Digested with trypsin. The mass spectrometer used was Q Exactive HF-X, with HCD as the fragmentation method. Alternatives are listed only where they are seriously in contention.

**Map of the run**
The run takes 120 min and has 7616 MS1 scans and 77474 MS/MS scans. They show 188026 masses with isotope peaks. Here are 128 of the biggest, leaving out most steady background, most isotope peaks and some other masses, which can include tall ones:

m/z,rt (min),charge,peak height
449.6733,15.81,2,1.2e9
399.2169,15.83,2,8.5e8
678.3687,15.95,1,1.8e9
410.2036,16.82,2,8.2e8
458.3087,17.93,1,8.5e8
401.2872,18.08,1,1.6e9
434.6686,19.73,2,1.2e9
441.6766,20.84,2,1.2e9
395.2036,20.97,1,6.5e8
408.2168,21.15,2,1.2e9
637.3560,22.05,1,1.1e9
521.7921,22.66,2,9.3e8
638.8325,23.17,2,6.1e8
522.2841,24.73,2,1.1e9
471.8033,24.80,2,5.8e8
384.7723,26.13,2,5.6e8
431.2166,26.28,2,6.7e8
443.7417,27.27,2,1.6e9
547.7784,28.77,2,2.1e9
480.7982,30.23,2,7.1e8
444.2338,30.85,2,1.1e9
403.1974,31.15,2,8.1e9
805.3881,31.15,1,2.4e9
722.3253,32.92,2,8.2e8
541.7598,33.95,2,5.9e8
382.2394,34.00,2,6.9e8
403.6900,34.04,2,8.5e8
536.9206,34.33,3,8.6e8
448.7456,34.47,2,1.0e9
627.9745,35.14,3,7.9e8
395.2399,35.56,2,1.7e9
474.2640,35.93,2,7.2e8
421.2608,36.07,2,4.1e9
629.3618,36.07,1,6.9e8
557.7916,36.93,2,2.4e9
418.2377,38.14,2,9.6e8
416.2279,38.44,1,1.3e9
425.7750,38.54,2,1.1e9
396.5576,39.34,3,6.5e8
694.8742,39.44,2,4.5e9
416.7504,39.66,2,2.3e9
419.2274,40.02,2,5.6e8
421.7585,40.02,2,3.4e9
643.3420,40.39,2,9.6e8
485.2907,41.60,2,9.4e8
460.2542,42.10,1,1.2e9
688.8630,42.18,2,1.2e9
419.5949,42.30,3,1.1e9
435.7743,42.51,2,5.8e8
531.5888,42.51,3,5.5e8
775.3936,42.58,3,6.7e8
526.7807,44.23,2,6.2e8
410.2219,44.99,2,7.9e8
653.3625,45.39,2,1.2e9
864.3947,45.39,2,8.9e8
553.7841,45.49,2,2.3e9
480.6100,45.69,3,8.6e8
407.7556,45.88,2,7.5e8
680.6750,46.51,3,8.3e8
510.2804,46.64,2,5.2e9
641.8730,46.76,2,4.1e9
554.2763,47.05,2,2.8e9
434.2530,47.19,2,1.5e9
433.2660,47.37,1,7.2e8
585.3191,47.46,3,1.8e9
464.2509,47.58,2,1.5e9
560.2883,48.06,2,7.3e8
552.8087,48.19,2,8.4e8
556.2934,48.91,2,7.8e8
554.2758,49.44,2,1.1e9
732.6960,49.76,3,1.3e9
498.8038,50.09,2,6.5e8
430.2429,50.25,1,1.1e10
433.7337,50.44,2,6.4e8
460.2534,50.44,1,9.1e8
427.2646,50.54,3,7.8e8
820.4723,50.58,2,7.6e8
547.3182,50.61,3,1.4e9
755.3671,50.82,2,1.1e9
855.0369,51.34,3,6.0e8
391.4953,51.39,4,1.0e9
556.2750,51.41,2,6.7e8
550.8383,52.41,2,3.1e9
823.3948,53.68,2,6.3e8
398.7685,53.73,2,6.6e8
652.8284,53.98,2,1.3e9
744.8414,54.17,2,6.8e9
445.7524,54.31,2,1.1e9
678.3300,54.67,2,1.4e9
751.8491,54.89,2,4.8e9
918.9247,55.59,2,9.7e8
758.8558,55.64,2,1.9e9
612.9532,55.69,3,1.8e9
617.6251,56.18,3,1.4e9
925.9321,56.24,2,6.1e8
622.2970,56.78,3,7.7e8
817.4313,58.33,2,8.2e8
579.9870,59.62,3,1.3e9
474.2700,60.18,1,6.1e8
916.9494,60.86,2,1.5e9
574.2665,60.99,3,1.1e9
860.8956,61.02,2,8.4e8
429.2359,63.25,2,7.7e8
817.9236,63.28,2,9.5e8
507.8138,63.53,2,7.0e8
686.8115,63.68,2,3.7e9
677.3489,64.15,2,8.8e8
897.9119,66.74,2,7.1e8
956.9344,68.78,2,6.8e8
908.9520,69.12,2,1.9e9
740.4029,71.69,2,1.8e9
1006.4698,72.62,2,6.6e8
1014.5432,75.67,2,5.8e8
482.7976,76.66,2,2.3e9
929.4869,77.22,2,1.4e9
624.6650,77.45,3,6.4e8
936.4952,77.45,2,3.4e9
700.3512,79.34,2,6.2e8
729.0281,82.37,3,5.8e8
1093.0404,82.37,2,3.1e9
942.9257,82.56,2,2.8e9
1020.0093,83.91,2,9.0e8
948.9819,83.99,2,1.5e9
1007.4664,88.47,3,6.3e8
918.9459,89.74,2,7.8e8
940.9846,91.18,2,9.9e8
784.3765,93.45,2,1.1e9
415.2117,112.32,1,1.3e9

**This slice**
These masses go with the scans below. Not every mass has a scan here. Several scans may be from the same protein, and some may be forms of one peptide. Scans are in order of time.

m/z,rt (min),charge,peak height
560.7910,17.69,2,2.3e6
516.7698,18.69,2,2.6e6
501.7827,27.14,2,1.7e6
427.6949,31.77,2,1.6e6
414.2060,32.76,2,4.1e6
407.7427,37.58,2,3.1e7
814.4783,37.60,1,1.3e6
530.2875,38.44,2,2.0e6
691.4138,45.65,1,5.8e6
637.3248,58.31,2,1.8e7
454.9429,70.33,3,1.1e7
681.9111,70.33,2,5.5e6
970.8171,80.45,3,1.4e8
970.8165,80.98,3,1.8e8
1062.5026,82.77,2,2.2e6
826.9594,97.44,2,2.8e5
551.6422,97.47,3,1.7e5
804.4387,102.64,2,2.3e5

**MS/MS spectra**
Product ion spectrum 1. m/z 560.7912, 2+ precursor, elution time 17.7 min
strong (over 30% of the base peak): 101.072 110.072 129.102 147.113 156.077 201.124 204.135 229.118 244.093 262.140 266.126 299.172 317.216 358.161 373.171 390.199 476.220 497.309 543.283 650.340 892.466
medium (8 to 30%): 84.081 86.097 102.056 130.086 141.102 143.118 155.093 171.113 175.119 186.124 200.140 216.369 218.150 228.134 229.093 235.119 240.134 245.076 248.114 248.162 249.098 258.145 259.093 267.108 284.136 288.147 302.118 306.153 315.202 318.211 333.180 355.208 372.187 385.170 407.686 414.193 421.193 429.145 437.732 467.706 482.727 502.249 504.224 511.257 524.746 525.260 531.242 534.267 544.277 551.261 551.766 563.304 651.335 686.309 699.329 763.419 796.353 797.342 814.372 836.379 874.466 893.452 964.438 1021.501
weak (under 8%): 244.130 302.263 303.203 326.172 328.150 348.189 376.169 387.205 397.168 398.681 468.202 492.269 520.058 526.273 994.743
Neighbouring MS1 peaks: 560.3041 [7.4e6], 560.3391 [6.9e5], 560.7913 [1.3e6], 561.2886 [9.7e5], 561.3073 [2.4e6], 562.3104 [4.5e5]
Possible peptides:
#1 VEEISAHHAK	confident
Interpreted peaks: immonium K-NH3 at 84.08 | immonium L/I at 86.10 | immonium E at 102.06 | immonium H at 110.07 | y1-H2O at 129.10 | y1-NH3 at 130.09 | y1 at 147.11 | y2-H2O at 200.14 | a2 at 201.12 | y2 at 218.15 | b2 at 229.12 | y3 at 355.21 | b3 at 358.16 | y8-H2O++ at 437.73 | y4 at 492.27 | y9-H2O++ at 502.25 | y9++ at 511.26 | y5 at 563.30 | y6 at 650.34 | y7 at 763.42 | y8 at 892.47 | y9 at 1021.50

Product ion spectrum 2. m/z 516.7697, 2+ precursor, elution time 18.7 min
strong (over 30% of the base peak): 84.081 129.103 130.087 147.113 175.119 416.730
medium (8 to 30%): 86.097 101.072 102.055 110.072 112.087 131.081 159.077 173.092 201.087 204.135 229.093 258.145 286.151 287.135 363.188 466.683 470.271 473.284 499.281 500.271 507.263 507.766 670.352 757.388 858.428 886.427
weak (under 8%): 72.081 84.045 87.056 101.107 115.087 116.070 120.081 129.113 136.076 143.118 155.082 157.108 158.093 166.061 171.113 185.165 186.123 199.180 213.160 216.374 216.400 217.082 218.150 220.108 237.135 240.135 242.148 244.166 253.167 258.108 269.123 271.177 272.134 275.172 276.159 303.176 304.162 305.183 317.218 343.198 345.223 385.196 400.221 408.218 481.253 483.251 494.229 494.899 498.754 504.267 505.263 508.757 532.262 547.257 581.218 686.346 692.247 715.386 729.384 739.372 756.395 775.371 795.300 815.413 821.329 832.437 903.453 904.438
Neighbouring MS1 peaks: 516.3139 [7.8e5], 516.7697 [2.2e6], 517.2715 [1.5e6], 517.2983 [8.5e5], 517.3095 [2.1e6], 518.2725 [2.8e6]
Possible peptides:
#1 AELRAESEK	likely
Interpreted peaks: immonium E-H2O at 84.05 | immonium K-NH3 at 84.08 | immonium L/I at 86.10 | immonium K at 101.11 | immonium E at 102.06 | immonium R-NH3 at 112.09 | y1-H2O at 129.10 | immonium R at 129.11 | y1-NH3 at 130.09 | y1 at 147.11 | a2 at 173.09 | b2 at 201.09 | y2-H2O at 258.15 | y2 at 276.16 | y3 at 363.19 | y7-NH3++ at 408.22 | y7++ at 416.73 | b4 at 470.27 | y8++ at 481.25 | precursor-H2O++ at 507.77 | b6 at 670.35 | a7 at 729.38 | b7-H2O at 739.37 | b7 at 757.39 | a8 at 858.43 | b8 at 886.43

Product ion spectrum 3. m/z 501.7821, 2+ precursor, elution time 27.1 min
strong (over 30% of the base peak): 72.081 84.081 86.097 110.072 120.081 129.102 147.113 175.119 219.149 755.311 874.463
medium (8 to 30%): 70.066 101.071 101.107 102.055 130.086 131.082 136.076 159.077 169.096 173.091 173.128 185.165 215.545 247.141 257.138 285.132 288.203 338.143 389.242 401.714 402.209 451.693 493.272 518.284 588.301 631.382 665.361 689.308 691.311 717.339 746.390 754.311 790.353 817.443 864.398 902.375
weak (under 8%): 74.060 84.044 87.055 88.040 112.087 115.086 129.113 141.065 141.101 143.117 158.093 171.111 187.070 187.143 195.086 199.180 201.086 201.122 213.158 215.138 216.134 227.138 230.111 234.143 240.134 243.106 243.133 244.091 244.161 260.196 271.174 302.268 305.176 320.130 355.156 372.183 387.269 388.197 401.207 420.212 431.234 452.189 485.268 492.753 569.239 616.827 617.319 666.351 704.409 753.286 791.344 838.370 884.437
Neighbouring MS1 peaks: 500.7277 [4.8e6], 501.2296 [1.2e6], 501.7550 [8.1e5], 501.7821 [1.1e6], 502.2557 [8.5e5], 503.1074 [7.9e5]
Possible peptides:
#1 KQDITELR	confident
Interpreted peaks: immonium T at 74.06 | immonium E-H2O at 84.04 | immonium K-NH3 at 84.08 | immonium L/I at 86.10 | immonium D at 88.04 | immonium Q at 101.07 | a1 at 101.11 | immonium E at 102.06 | immonium R-NH3 at 112.09 | immonium R at 129.11 | y1-NH3 at 158.09 | y1 at 175.12 | b2-NH3 at 240.13 | y2-NH3 at 271.17 | y2 at 288.20 | b3-NH3 at 355.16 | b3 at 372.18 | b4 at 485.27 | precursor-NH3++ at 493.27 | y4 at 518.28 | y5 at 631.38 | y6 at 746.39 | y7 at 874.46

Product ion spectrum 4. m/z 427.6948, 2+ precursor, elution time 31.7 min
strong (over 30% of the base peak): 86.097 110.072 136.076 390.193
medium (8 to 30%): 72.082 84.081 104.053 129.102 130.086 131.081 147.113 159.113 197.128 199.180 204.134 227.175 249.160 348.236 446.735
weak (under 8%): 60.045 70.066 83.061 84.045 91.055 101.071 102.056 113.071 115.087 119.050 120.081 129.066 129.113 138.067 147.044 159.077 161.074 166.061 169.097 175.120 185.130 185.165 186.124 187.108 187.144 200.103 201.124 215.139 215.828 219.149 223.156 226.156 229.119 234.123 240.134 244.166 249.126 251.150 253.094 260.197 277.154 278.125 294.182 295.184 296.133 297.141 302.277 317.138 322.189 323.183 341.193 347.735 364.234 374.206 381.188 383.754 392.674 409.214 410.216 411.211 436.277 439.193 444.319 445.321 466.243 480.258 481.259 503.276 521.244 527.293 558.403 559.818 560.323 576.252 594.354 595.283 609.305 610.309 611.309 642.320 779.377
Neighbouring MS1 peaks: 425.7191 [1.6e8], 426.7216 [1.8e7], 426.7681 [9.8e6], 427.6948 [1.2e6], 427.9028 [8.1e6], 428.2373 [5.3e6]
Possible peptides:
#1 AGMEGFSR	likely
Interpreted peaks: immonium S at 60.05 | immonium E-H2O at 84.05 | a2 at 101.07 | immonium E at 102.06 | immonium M at 104.05 | immonium F at 120.08 | b2 at 129.07 | immonium R at 129.11 | y1 at 175.12 | y3 at 409.21 | y4 at 466.24 | y5 at 595.28
Likely interfering peptide: YLLIHDSVHGK, 3+, precursor 427.90. Ions: y1 at 147.11 | y2 at 204.13 | b2 at 277.15 | y3 at 341.19 | y5 at 527.29 | y6 at 642.32 | y7 at 779.38

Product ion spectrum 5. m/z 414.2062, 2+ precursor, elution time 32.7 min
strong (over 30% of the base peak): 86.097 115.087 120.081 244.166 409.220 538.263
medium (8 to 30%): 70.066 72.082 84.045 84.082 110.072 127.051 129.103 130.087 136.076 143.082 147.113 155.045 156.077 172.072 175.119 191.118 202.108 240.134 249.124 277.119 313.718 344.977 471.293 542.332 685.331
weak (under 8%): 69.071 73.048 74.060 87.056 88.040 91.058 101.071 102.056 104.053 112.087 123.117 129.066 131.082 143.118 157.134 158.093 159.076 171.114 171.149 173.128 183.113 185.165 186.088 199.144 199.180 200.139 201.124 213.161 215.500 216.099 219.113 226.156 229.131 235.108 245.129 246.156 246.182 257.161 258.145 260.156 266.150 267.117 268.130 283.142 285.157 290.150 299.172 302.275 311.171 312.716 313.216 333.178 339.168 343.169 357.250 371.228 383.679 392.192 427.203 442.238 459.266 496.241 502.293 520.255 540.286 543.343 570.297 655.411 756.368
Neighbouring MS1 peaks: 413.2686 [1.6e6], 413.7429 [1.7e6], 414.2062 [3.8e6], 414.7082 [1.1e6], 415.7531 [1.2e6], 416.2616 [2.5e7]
Possible peptides:
#1 AAFEYAR	confident
Interpreted peaks: immonium E-H2O at 84.05 | immonium E at 102.06 | immonium R-NH3 at 112.09 | a2 at 115.09 | immonium F at 120.08 | immonium Y at 136.08 | b2 at 143.08 | y1-NH3 at 158.09 | y1 at 175.12 | y2-NH3 at 229.13 | y2 at 246.16 | b3 at 290.15 | y5++ at 343.17 | y3-NH3 at 392.19 | y3 at 409.22 | y4-H2O at 520.26 | y4 at 538.26 | y5 at 685.33 | y6 at 756.37

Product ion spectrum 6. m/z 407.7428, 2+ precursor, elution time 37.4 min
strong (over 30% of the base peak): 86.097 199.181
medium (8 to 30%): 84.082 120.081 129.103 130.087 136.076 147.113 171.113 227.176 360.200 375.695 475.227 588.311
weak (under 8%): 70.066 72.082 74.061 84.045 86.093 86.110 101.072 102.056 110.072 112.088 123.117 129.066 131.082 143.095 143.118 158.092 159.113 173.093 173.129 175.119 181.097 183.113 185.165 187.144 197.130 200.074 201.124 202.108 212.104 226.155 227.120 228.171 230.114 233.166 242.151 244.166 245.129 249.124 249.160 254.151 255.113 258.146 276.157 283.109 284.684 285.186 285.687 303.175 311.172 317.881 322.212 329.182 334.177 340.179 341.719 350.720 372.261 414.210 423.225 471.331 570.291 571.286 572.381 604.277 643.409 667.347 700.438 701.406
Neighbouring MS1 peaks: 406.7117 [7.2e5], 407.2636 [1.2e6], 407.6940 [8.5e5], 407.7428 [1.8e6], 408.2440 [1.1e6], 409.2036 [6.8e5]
Possible peptides:
#1 LILDGQR	confident
Protein: Glyceraldehyde-3-phosphate dehydrogenase (GAP, D7FSU9)
Interpreted peaks: immonium Q-NH3 at 84.05 | immonium L/I at 86.10 | immonium Q at 101.07 | immonium R-NH3 at 112.09 | y1-NH3 at 158.09 | y1 at 175.12 | a2 at 199.18 | b2 at 227.18 | y2 at 303.18 | y3 at 360.20 | y4 at 475.23 | y5-NH3 at 571.29 | y5 at 588.31

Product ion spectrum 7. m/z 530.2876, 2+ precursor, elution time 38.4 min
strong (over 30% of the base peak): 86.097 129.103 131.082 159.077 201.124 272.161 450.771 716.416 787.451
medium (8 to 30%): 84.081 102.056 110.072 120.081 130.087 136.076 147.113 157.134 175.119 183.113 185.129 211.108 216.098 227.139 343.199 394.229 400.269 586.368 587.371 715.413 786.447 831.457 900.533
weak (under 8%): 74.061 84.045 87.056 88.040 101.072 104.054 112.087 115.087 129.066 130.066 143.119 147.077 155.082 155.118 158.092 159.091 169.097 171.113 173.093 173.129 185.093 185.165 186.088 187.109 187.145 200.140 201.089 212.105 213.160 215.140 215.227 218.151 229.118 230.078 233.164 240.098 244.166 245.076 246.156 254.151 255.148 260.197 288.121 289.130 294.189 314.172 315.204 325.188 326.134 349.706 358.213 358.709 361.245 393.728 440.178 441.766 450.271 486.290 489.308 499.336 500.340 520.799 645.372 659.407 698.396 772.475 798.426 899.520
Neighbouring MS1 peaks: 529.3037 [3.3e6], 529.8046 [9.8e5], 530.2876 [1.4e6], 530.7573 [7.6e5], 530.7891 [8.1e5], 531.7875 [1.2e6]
Possible peptides:
#1 EVDGGLQTIK	confident
Interpreted peaks: immonium T at 74.06 | immonium E-H2O at 84.05 | immonium K-NH3 at 84.08 | immonium L/I at 86.10 | immonium D at 88.04 | immonium Q at 101.07 | a1 at 102.06 | y1-H2O at 129.10 | y1-NH3 at 130.09 | y1 at 147.11 | a2 at 201.12 | b2-H2O at 211.11 | b2 at 229.12 | int(DGG) at 230.08 | y2 at 260.20 | int(LQT-H2O) at 325.19 | b3-H2O at 326.13 | int(LQT) at 343.20 | y3 at 361.25 | b5-H2O at 440.18 | y4 at 489.31 | y6 at 659.41 | y8 at 831.46

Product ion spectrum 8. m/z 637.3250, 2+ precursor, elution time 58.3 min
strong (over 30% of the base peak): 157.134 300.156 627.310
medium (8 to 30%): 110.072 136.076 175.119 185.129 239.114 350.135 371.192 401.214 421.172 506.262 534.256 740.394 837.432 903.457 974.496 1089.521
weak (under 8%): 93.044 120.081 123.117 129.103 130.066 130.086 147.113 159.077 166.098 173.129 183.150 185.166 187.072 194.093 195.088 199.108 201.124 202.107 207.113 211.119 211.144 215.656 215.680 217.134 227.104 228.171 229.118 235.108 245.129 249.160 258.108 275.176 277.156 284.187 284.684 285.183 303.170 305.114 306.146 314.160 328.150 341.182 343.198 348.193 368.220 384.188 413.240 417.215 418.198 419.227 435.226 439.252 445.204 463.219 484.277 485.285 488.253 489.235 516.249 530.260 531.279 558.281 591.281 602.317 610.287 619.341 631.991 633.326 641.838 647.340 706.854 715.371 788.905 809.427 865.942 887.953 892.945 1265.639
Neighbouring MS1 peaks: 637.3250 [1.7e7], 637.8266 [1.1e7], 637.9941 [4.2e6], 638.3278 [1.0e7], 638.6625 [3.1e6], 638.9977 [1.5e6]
Possible peptides:
#1 ALDAYIPEPER	confident
Interpreted peaks: immonium Y at 136.08 | a2 at 157.13 | int(DA-CO) at 159.08 | y1 at 175.12 | int(IP-CO) at 183.15 | b2 at 185.13 | int(DA) at 187.07 | int(PE-CO) at 199.11 | int(LD-CO) at 201.12 | int(AY-CO) at 207.11 | int(IP) at 211.14 | int(PE) at 227.10 | int(LD) at 229.12 | int(AY) at 235.11 | int(YI-CO) at 249.16 | int(YI) at 277.16 | b3 at 300.16 | y5++ at 314.16 | a4 at 343.20 | int(AYI) at 348.19 | int(DAY) at 350.14 | b4 at 371.19 | y3-NH3 at 384.19 | y3 at 401.21 | int(LDAY) at 463.22 | a5 at 506.26 | b5-H2O at 516.25 | y4 at 530.26 | b5 at 534.26 | y5-NH3 at 610.29 | a6 at 619.34 | y5 at 627.31 | b6 at 647.34 | y6 at 740.39 | y7 at 903.46 | y8 at 974.50 | y9 at 1089.52

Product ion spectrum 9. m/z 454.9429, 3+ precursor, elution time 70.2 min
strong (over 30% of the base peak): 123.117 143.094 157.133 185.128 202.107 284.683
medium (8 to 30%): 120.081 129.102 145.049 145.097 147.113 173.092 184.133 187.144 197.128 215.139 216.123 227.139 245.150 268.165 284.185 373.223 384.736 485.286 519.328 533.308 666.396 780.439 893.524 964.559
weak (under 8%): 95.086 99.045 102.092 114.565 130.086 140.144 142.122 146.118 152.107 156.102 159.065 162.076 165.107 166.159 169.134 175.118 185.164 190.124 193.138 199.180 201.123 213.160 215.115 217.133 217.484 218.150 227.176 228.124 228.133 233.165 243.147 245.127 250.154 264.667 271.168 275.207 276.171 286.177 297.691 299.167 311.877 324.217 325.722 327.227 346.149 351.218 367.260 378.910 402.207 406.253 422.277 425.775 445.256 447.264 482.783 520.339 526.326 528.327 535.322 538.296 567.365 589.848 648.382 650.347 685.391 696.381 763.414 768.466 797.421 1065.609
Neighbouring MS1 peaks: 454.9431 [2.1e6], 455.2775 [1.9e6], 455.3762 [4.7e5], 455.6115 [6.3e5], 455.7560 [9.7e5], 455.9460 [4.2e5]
Possible peptides:
#1 ALLTALNFPFKK	confident
Interpreted peaks: immonium F at 120.08 | y1-H2O at 129.10 | y1-NH3 at 130.09 | y1 at 147.11 | a2 at 157.13 | b2 at 185.13 | int(LTA-H2O) at 268.17 | y2 at 275.21 | int(LTA) at 286.18 | int(PFK) at 373.22 | y3 at 422.28 | y7++ at 447.26 | y8++ at 482.78 | y4 at 519.33 | y9++ at 533.31 | y10++ at 589.85 | y5 at 666.40 | y6-NH3 at 763.41 | y6 at 780.44 | y7 at 893.52 | y8 at 964.56 | y9 at 1065.61

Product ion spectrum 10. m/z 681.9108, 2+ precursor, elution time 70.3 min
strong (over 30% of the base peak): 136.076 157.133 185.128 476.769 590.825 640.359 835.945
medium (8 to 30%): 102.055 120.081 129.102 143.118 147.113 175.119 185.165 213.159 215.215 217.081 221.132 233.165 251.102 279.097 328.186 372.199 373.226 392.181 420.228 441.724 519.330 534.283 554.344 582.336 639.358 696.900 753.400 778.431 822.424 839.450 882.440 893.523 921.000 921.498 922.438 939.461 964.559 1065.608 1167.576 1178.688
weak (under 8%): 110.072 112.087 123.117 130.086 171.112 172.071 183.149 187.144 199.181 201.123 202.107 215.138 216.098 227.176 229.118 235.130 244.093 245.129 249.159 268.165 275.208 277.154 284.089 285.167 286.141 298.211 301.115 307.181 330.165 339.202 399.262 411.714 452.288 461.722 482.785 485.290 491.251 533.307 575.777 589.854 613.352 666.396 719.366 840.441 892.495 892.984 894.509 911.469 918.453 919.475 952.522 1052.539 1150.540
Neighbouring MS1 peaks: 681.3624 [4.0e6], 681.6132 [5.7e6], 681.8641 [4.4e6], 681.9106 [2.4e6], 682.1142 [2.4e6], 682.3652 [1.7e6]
Same neutral mass as scan 9, in a different charge state and at about the same time. Recurring here: scan 9's y4, y5, y7, y8, y8++, y9, y9++ and y10++.
Possible peptides:
#1 ALLTALNFPFKK	confident
Interpreted peaks: immonium F at 120.08 | y1-H2O at 129.10 | y1-NH3 at 130.09 | y1 at 147.11 | a2 at 157.13 | b2 at 185.13 | y2 at 275.21 | b3 at 298.21 | b4 at 399.26 | b5-H2O at 452.29 | y8++ at 482.79 | y4 at 519.33 | y9++ at 533.31 | y10++ at 589.85 | y5 at 666.40 | y7 at 893.52 | y8 at 964.56 | y9 at 1065.61 | y10 at 1178.69

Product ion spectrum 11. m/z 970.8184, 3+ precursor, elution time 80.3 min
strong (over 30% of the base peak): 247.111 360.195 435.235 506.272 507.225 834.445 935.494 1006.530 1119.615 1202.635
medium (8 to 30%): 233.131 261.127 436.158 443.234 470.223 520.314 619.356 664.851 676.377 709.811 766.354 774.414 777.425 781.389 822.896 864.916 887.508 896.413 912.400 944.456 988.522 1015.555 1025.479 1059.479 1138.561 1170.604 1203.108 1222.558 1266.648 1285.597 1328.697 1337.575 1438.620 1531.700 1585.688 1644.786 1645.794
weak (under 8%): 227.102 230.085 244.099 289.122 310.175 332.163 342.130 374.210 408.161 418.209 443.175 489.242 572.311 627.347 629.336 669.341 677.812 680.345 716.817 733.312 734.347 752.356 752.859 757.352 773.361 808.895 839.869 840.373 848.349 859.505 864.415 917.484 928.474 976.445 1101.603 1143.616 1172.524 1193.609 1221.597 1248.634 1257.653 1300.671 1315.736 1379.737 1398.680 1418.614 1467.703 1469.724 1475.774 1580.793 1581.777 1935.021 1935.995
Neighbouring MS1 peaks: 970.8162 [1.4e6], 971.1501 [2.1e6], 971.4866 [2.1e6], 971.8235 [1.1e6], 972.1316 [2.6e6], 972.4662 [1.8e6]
Possible peptides: no confident match
Some peaks fit a peptide that may have been co-isolated: LIREDFLQQNAFTDYDYTC(+57.02)PLYK, 3+, precursor 971.80. Ions: y2 at 310.18 | y4 at 520.31 | b5 at 627.35 | y5 at 680.35 | b6 at 774.41 | y6 at 781.39 | y7 at 944.46 | b8 at 1015.56 | y8 at 1059.48 | b9 at 1143.62 | b10 at 1257.65 | b11 at 1328.70 | y10 at 1337.58 | y11 at 1438.62 | b12 at 1475.77 | y12 at 1585.69

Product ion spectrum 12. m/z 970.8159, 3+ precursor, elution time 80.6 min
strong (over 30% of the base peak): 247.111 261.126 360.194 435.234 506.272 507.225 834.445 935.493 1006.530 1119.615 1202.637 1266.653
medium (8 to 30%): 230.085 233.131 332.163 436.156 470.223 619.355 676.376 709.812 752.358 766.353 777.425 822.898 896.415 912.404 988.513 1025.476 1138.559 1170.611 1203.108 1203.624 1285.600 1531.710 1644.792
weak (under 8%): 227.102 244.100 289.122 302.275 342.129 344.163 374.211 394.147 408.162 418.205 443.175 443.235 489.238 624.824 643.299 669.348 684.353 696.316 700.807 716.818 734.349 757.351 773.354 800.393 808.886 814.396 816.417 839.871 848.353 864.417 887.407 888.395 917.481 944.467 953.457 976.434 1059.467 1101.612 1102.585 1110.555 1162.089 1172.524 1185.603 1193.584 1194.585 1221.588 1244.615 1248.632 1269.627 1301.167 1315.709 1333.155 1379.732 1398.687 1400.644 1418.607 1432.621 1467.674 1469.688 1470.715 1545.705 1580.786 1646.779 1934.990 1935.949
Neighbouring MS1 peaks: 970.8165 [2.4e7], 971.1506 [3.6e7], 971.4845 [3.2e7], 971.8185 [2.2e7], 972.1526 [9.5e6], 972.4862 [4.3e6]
Possible peptides: not identified

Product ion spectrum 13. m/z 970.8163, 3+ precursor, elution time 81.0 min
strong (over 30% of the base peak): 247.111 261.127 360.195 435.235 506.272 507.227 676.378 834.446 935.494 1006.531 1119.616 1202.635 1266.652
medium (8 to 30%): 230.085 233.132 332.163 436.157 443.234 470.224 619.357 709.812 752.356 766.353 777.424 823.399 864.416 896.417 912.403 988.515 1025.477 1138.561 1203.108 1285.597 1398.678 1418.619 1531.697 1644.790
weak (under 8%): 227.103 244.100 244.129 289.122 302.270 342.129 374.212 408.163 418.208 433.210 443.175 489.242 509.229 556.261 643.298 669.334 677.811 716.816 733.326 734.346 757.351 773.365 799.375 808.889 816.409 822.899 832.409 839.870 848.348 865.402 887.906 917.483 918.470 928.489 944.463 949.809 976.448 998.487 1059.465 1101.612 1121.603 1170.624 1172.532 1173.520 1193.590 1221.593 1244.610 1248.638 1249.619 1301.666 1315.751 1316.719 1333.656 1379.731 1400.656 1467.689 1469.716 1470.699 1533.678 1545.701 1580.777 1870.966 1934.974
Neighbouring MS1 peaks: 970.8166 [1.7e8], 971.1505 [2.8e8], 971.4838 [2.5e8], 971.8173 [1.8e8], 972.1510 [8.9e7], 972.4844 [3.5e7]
Possible peptides: not identified

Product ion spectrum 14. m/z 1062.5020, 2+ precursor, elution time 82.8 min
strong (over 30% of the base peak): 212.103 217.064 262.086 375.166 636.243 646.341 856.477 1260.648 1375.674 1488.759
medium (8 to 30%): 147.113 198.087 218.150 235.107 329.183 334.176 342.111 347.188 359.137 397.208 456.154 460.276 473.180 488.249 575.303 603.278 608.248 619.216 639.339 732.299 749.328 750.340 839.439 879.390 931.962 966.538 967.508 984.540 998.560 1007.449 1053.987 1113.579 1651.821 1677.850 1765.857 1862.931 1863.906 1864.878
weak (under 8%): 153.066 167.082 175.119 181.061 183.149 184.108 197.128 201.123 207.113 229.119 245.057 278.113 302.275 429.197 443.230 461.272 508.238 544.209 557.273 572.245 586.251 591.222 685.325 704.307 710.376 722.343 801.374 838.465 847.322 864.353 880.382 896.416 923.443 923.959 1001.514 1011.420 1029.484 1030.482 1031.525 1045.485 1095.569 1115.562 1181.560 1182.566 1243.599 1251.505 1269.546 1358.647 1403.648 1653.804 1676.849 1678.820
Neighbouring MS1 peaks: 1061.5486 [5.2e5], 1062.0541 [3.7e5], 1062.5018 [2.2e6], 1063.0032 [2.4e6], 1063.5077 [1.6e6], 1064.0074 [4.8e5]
Possible peptides:
#1 M(+15.99)NPNYLDFEQPIADLEAK	confident
Interpreted peaks: y1 at 147.11 | int(NP-CO) at 184.11 | b2-CH4SO at 198.09 | y2-NH3 at 201.12 | int(NP) at 212.10 | y2 at 218.15 | int(LD) at 229.12 | b2-NH3 at 245.06 | b2 at 262.09 | int(NY) at 278.11 | y3-H2O at 329.18 | b3-NH3 at 342.11 | y3 at 347.19 | b3 at 359.14 | int(PNY) at 375.17 | int(PIAD) at 397.21 | int(ADLE) at 429.20 | b4-NH3 at 456.15 | y4 at 460.28 | b4 at 473.18 | int(PNYL) at 488.25 | b5-CH4SO at 572.25 | y5 at 575.30 | int(PNYLD) at 603.28 | a5 at 608.25 | b5-NH3 at 619.22 | b5 at 636.24 | int(PIADLE) at 639.34 | y6 at 646.34 | b6-NH3 at 732.30 | b6 at 749.33 | int(PNYLDF) at 750.34 | y8-H2O at 838.47 | b7-NH3 at 847.32 | y8 at 856.48 | b7 at 864.35 | y16-NH3++ at 923.44 | y16++ at 931.96 | y9-NH3 at 967.51 | y9 at 984.54 | b8 at 1011.42 | precursor-NH3++ at 1053.99 | y10-H2O at 1095.57 | y10 at 1113.58 | b10-NH3 at 1251.51 | y11 at 1260.65 | y12-NH3 at 1358.65 | y12 at 1375.67 | y13 at 1488.76 | y14 at 1651.82 | y15 at 1765.86 | y16 at 1862.93

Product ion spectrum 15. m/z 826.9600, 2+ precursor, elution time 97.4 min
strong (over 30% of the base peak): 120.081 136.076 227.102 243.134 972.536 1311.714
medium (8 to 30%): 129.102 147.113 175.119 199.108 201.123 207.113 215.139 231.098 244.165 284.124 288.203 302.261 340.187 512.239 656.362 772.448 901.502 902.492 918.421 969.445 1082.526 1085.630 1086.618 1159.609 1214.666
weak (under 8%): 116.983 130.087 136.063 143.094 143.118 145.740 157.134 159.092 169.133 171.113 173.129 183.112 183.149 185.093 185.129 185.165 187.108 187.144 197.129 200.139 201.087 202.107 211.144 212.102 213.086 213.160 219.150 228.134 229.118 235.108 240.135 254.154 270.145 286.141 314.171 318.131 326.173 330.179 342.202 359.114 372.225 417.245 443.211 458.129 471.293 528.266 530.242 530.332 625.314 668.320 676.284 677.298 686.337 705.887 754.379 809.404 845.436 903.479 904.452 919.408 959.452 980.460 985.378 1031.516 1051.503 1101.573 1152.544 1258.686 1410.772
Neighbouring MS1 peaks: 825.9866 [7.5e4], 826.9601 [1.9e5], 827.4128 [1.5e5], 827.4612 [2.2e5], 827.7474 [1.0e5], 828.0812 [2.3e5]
Possible peptides:
#1 IEVPEIAEELIEIR	confident
Interpreted peaks: y1 at 175.12 | a2 at 215.14 | b2 at 243.13 | y2 at 288.20 | int(EIA) at 314.17 | int(EVP) at 326.17 | int(PEI) at 340.19 | b3 at 342.20 | y3 at 417.25 | int(EIAE) at 443.21 | y4 at 530.33 | y11++ at 656.36 | y12++ at 705.89 | y6 at 772.45 | y7 at 901.50 | y8 at 972.54 | y9 at 1085.63 | y10 at 1214.67 | y11 at 1311.71 | y12 at 1410.77

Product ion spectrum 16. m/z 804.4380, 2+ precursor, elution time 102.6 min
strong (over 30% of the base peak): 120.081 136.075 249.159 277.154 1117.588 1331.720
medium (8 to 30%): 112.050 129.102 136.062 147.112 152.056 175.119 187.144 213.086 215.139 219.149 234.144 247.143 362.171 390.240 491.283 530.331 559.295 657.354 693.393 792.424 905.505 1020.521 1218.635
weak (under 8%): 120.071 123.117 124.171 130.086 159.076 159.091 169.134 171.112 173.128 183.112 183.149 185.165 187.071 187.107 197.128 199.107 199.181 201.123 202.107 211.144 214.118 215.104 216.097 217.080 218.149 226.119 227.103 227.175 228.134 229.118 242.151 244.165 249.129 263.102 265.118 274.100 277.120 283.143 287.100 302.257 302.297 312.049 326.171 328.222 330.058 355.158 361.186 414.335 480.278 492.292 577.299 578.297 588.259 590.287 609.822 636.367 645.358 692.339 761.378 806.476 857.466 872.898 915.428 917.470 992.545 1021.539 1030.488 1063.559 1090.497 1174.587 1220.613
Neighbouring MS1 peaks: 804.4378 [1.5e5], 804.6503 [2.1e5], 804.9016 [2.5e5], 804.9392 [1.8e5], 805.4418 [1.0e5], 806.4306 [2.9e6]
Possible peptides:
#1 YILTPDIFDIIER	confident
Interpreted peaks: immonium F at 120.08 | immonium Y at 136.08 | int(TP-CO) at 171.11 | y1 at 175.12 | int(LT-CO) at 187.14 | int(LT-H2O) at 197.13 | int(TP) at 199.11 | int(IL-CO) at 199.18 | int(DI-CO) at 201.12 | int(PD) at 213.09 | int(LT) at 215.14 | int(IL) at 227.18 | int(DI) at 229.12 | a2 at 249.16 | int(FD) at 263.10 | b2 at 277.15 | int(PDI) at 326.17 | int(ILT) at 328.22 | b3 at 390.24 | b4 at 491.28 | y4 at 530.33 | y9++ at 559.30 | y10++ at 609.82 | y5 at 645.36 | y11-H2O++ at 657.35 | y6 at 792.42 | y7 at 905.51 | y8 at 1020.52 | y9 at 1117.59 | y10 at 1218.64 | y11 at 1331.72
Likely interfering peptide: VFDVTDGNIEFEVNTVDKEAGEIGGVFVSK, 4+, precursor 804.40. Ions: y1 at 147.11 | y2 at 234.14 | b2 at 247.14 | b3 at 362.17 | y4 at 480.28 | y6 at 636.37 | y7 at 693.39 | y8 at 806.48 | y10 at 992.55 | b10 at 1090.50

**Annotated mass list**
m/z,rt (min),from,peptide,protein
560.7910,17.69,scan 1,VEEISAHHAK,-
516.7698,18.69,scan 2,AELRAESEK (uncertain),-
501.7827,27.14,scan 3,KQDITELR,-
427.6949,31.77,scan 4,AGMEGFSR (uncertain),-
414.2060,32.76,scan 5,AAFEYAR,-
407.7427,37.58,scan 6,LILDGQR,GAP
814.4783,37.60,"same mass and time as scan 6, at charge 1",LILDGQR,GAP
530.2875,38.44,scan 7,EVDGGLQTIK,-
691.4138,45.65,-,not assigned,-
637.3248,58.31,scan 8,ALDAYIPEPER,-
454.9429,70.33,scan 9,ALLTALNFPFKK,-
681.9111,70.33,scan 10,ALLTALNFPFKK,-
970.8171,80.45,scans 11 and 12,not assigned,-
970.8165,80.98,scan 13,not assigned,-
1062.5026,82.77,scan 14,M(+15.99)NPNYLDFEQPIADLEAK,-
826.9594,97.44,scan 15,IEVPEIAEELIEIR,-
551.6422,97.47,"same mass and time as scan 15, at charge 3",IEVPEIAEELIEIR,-
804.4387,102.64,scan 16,YILTPDIFDIIER,-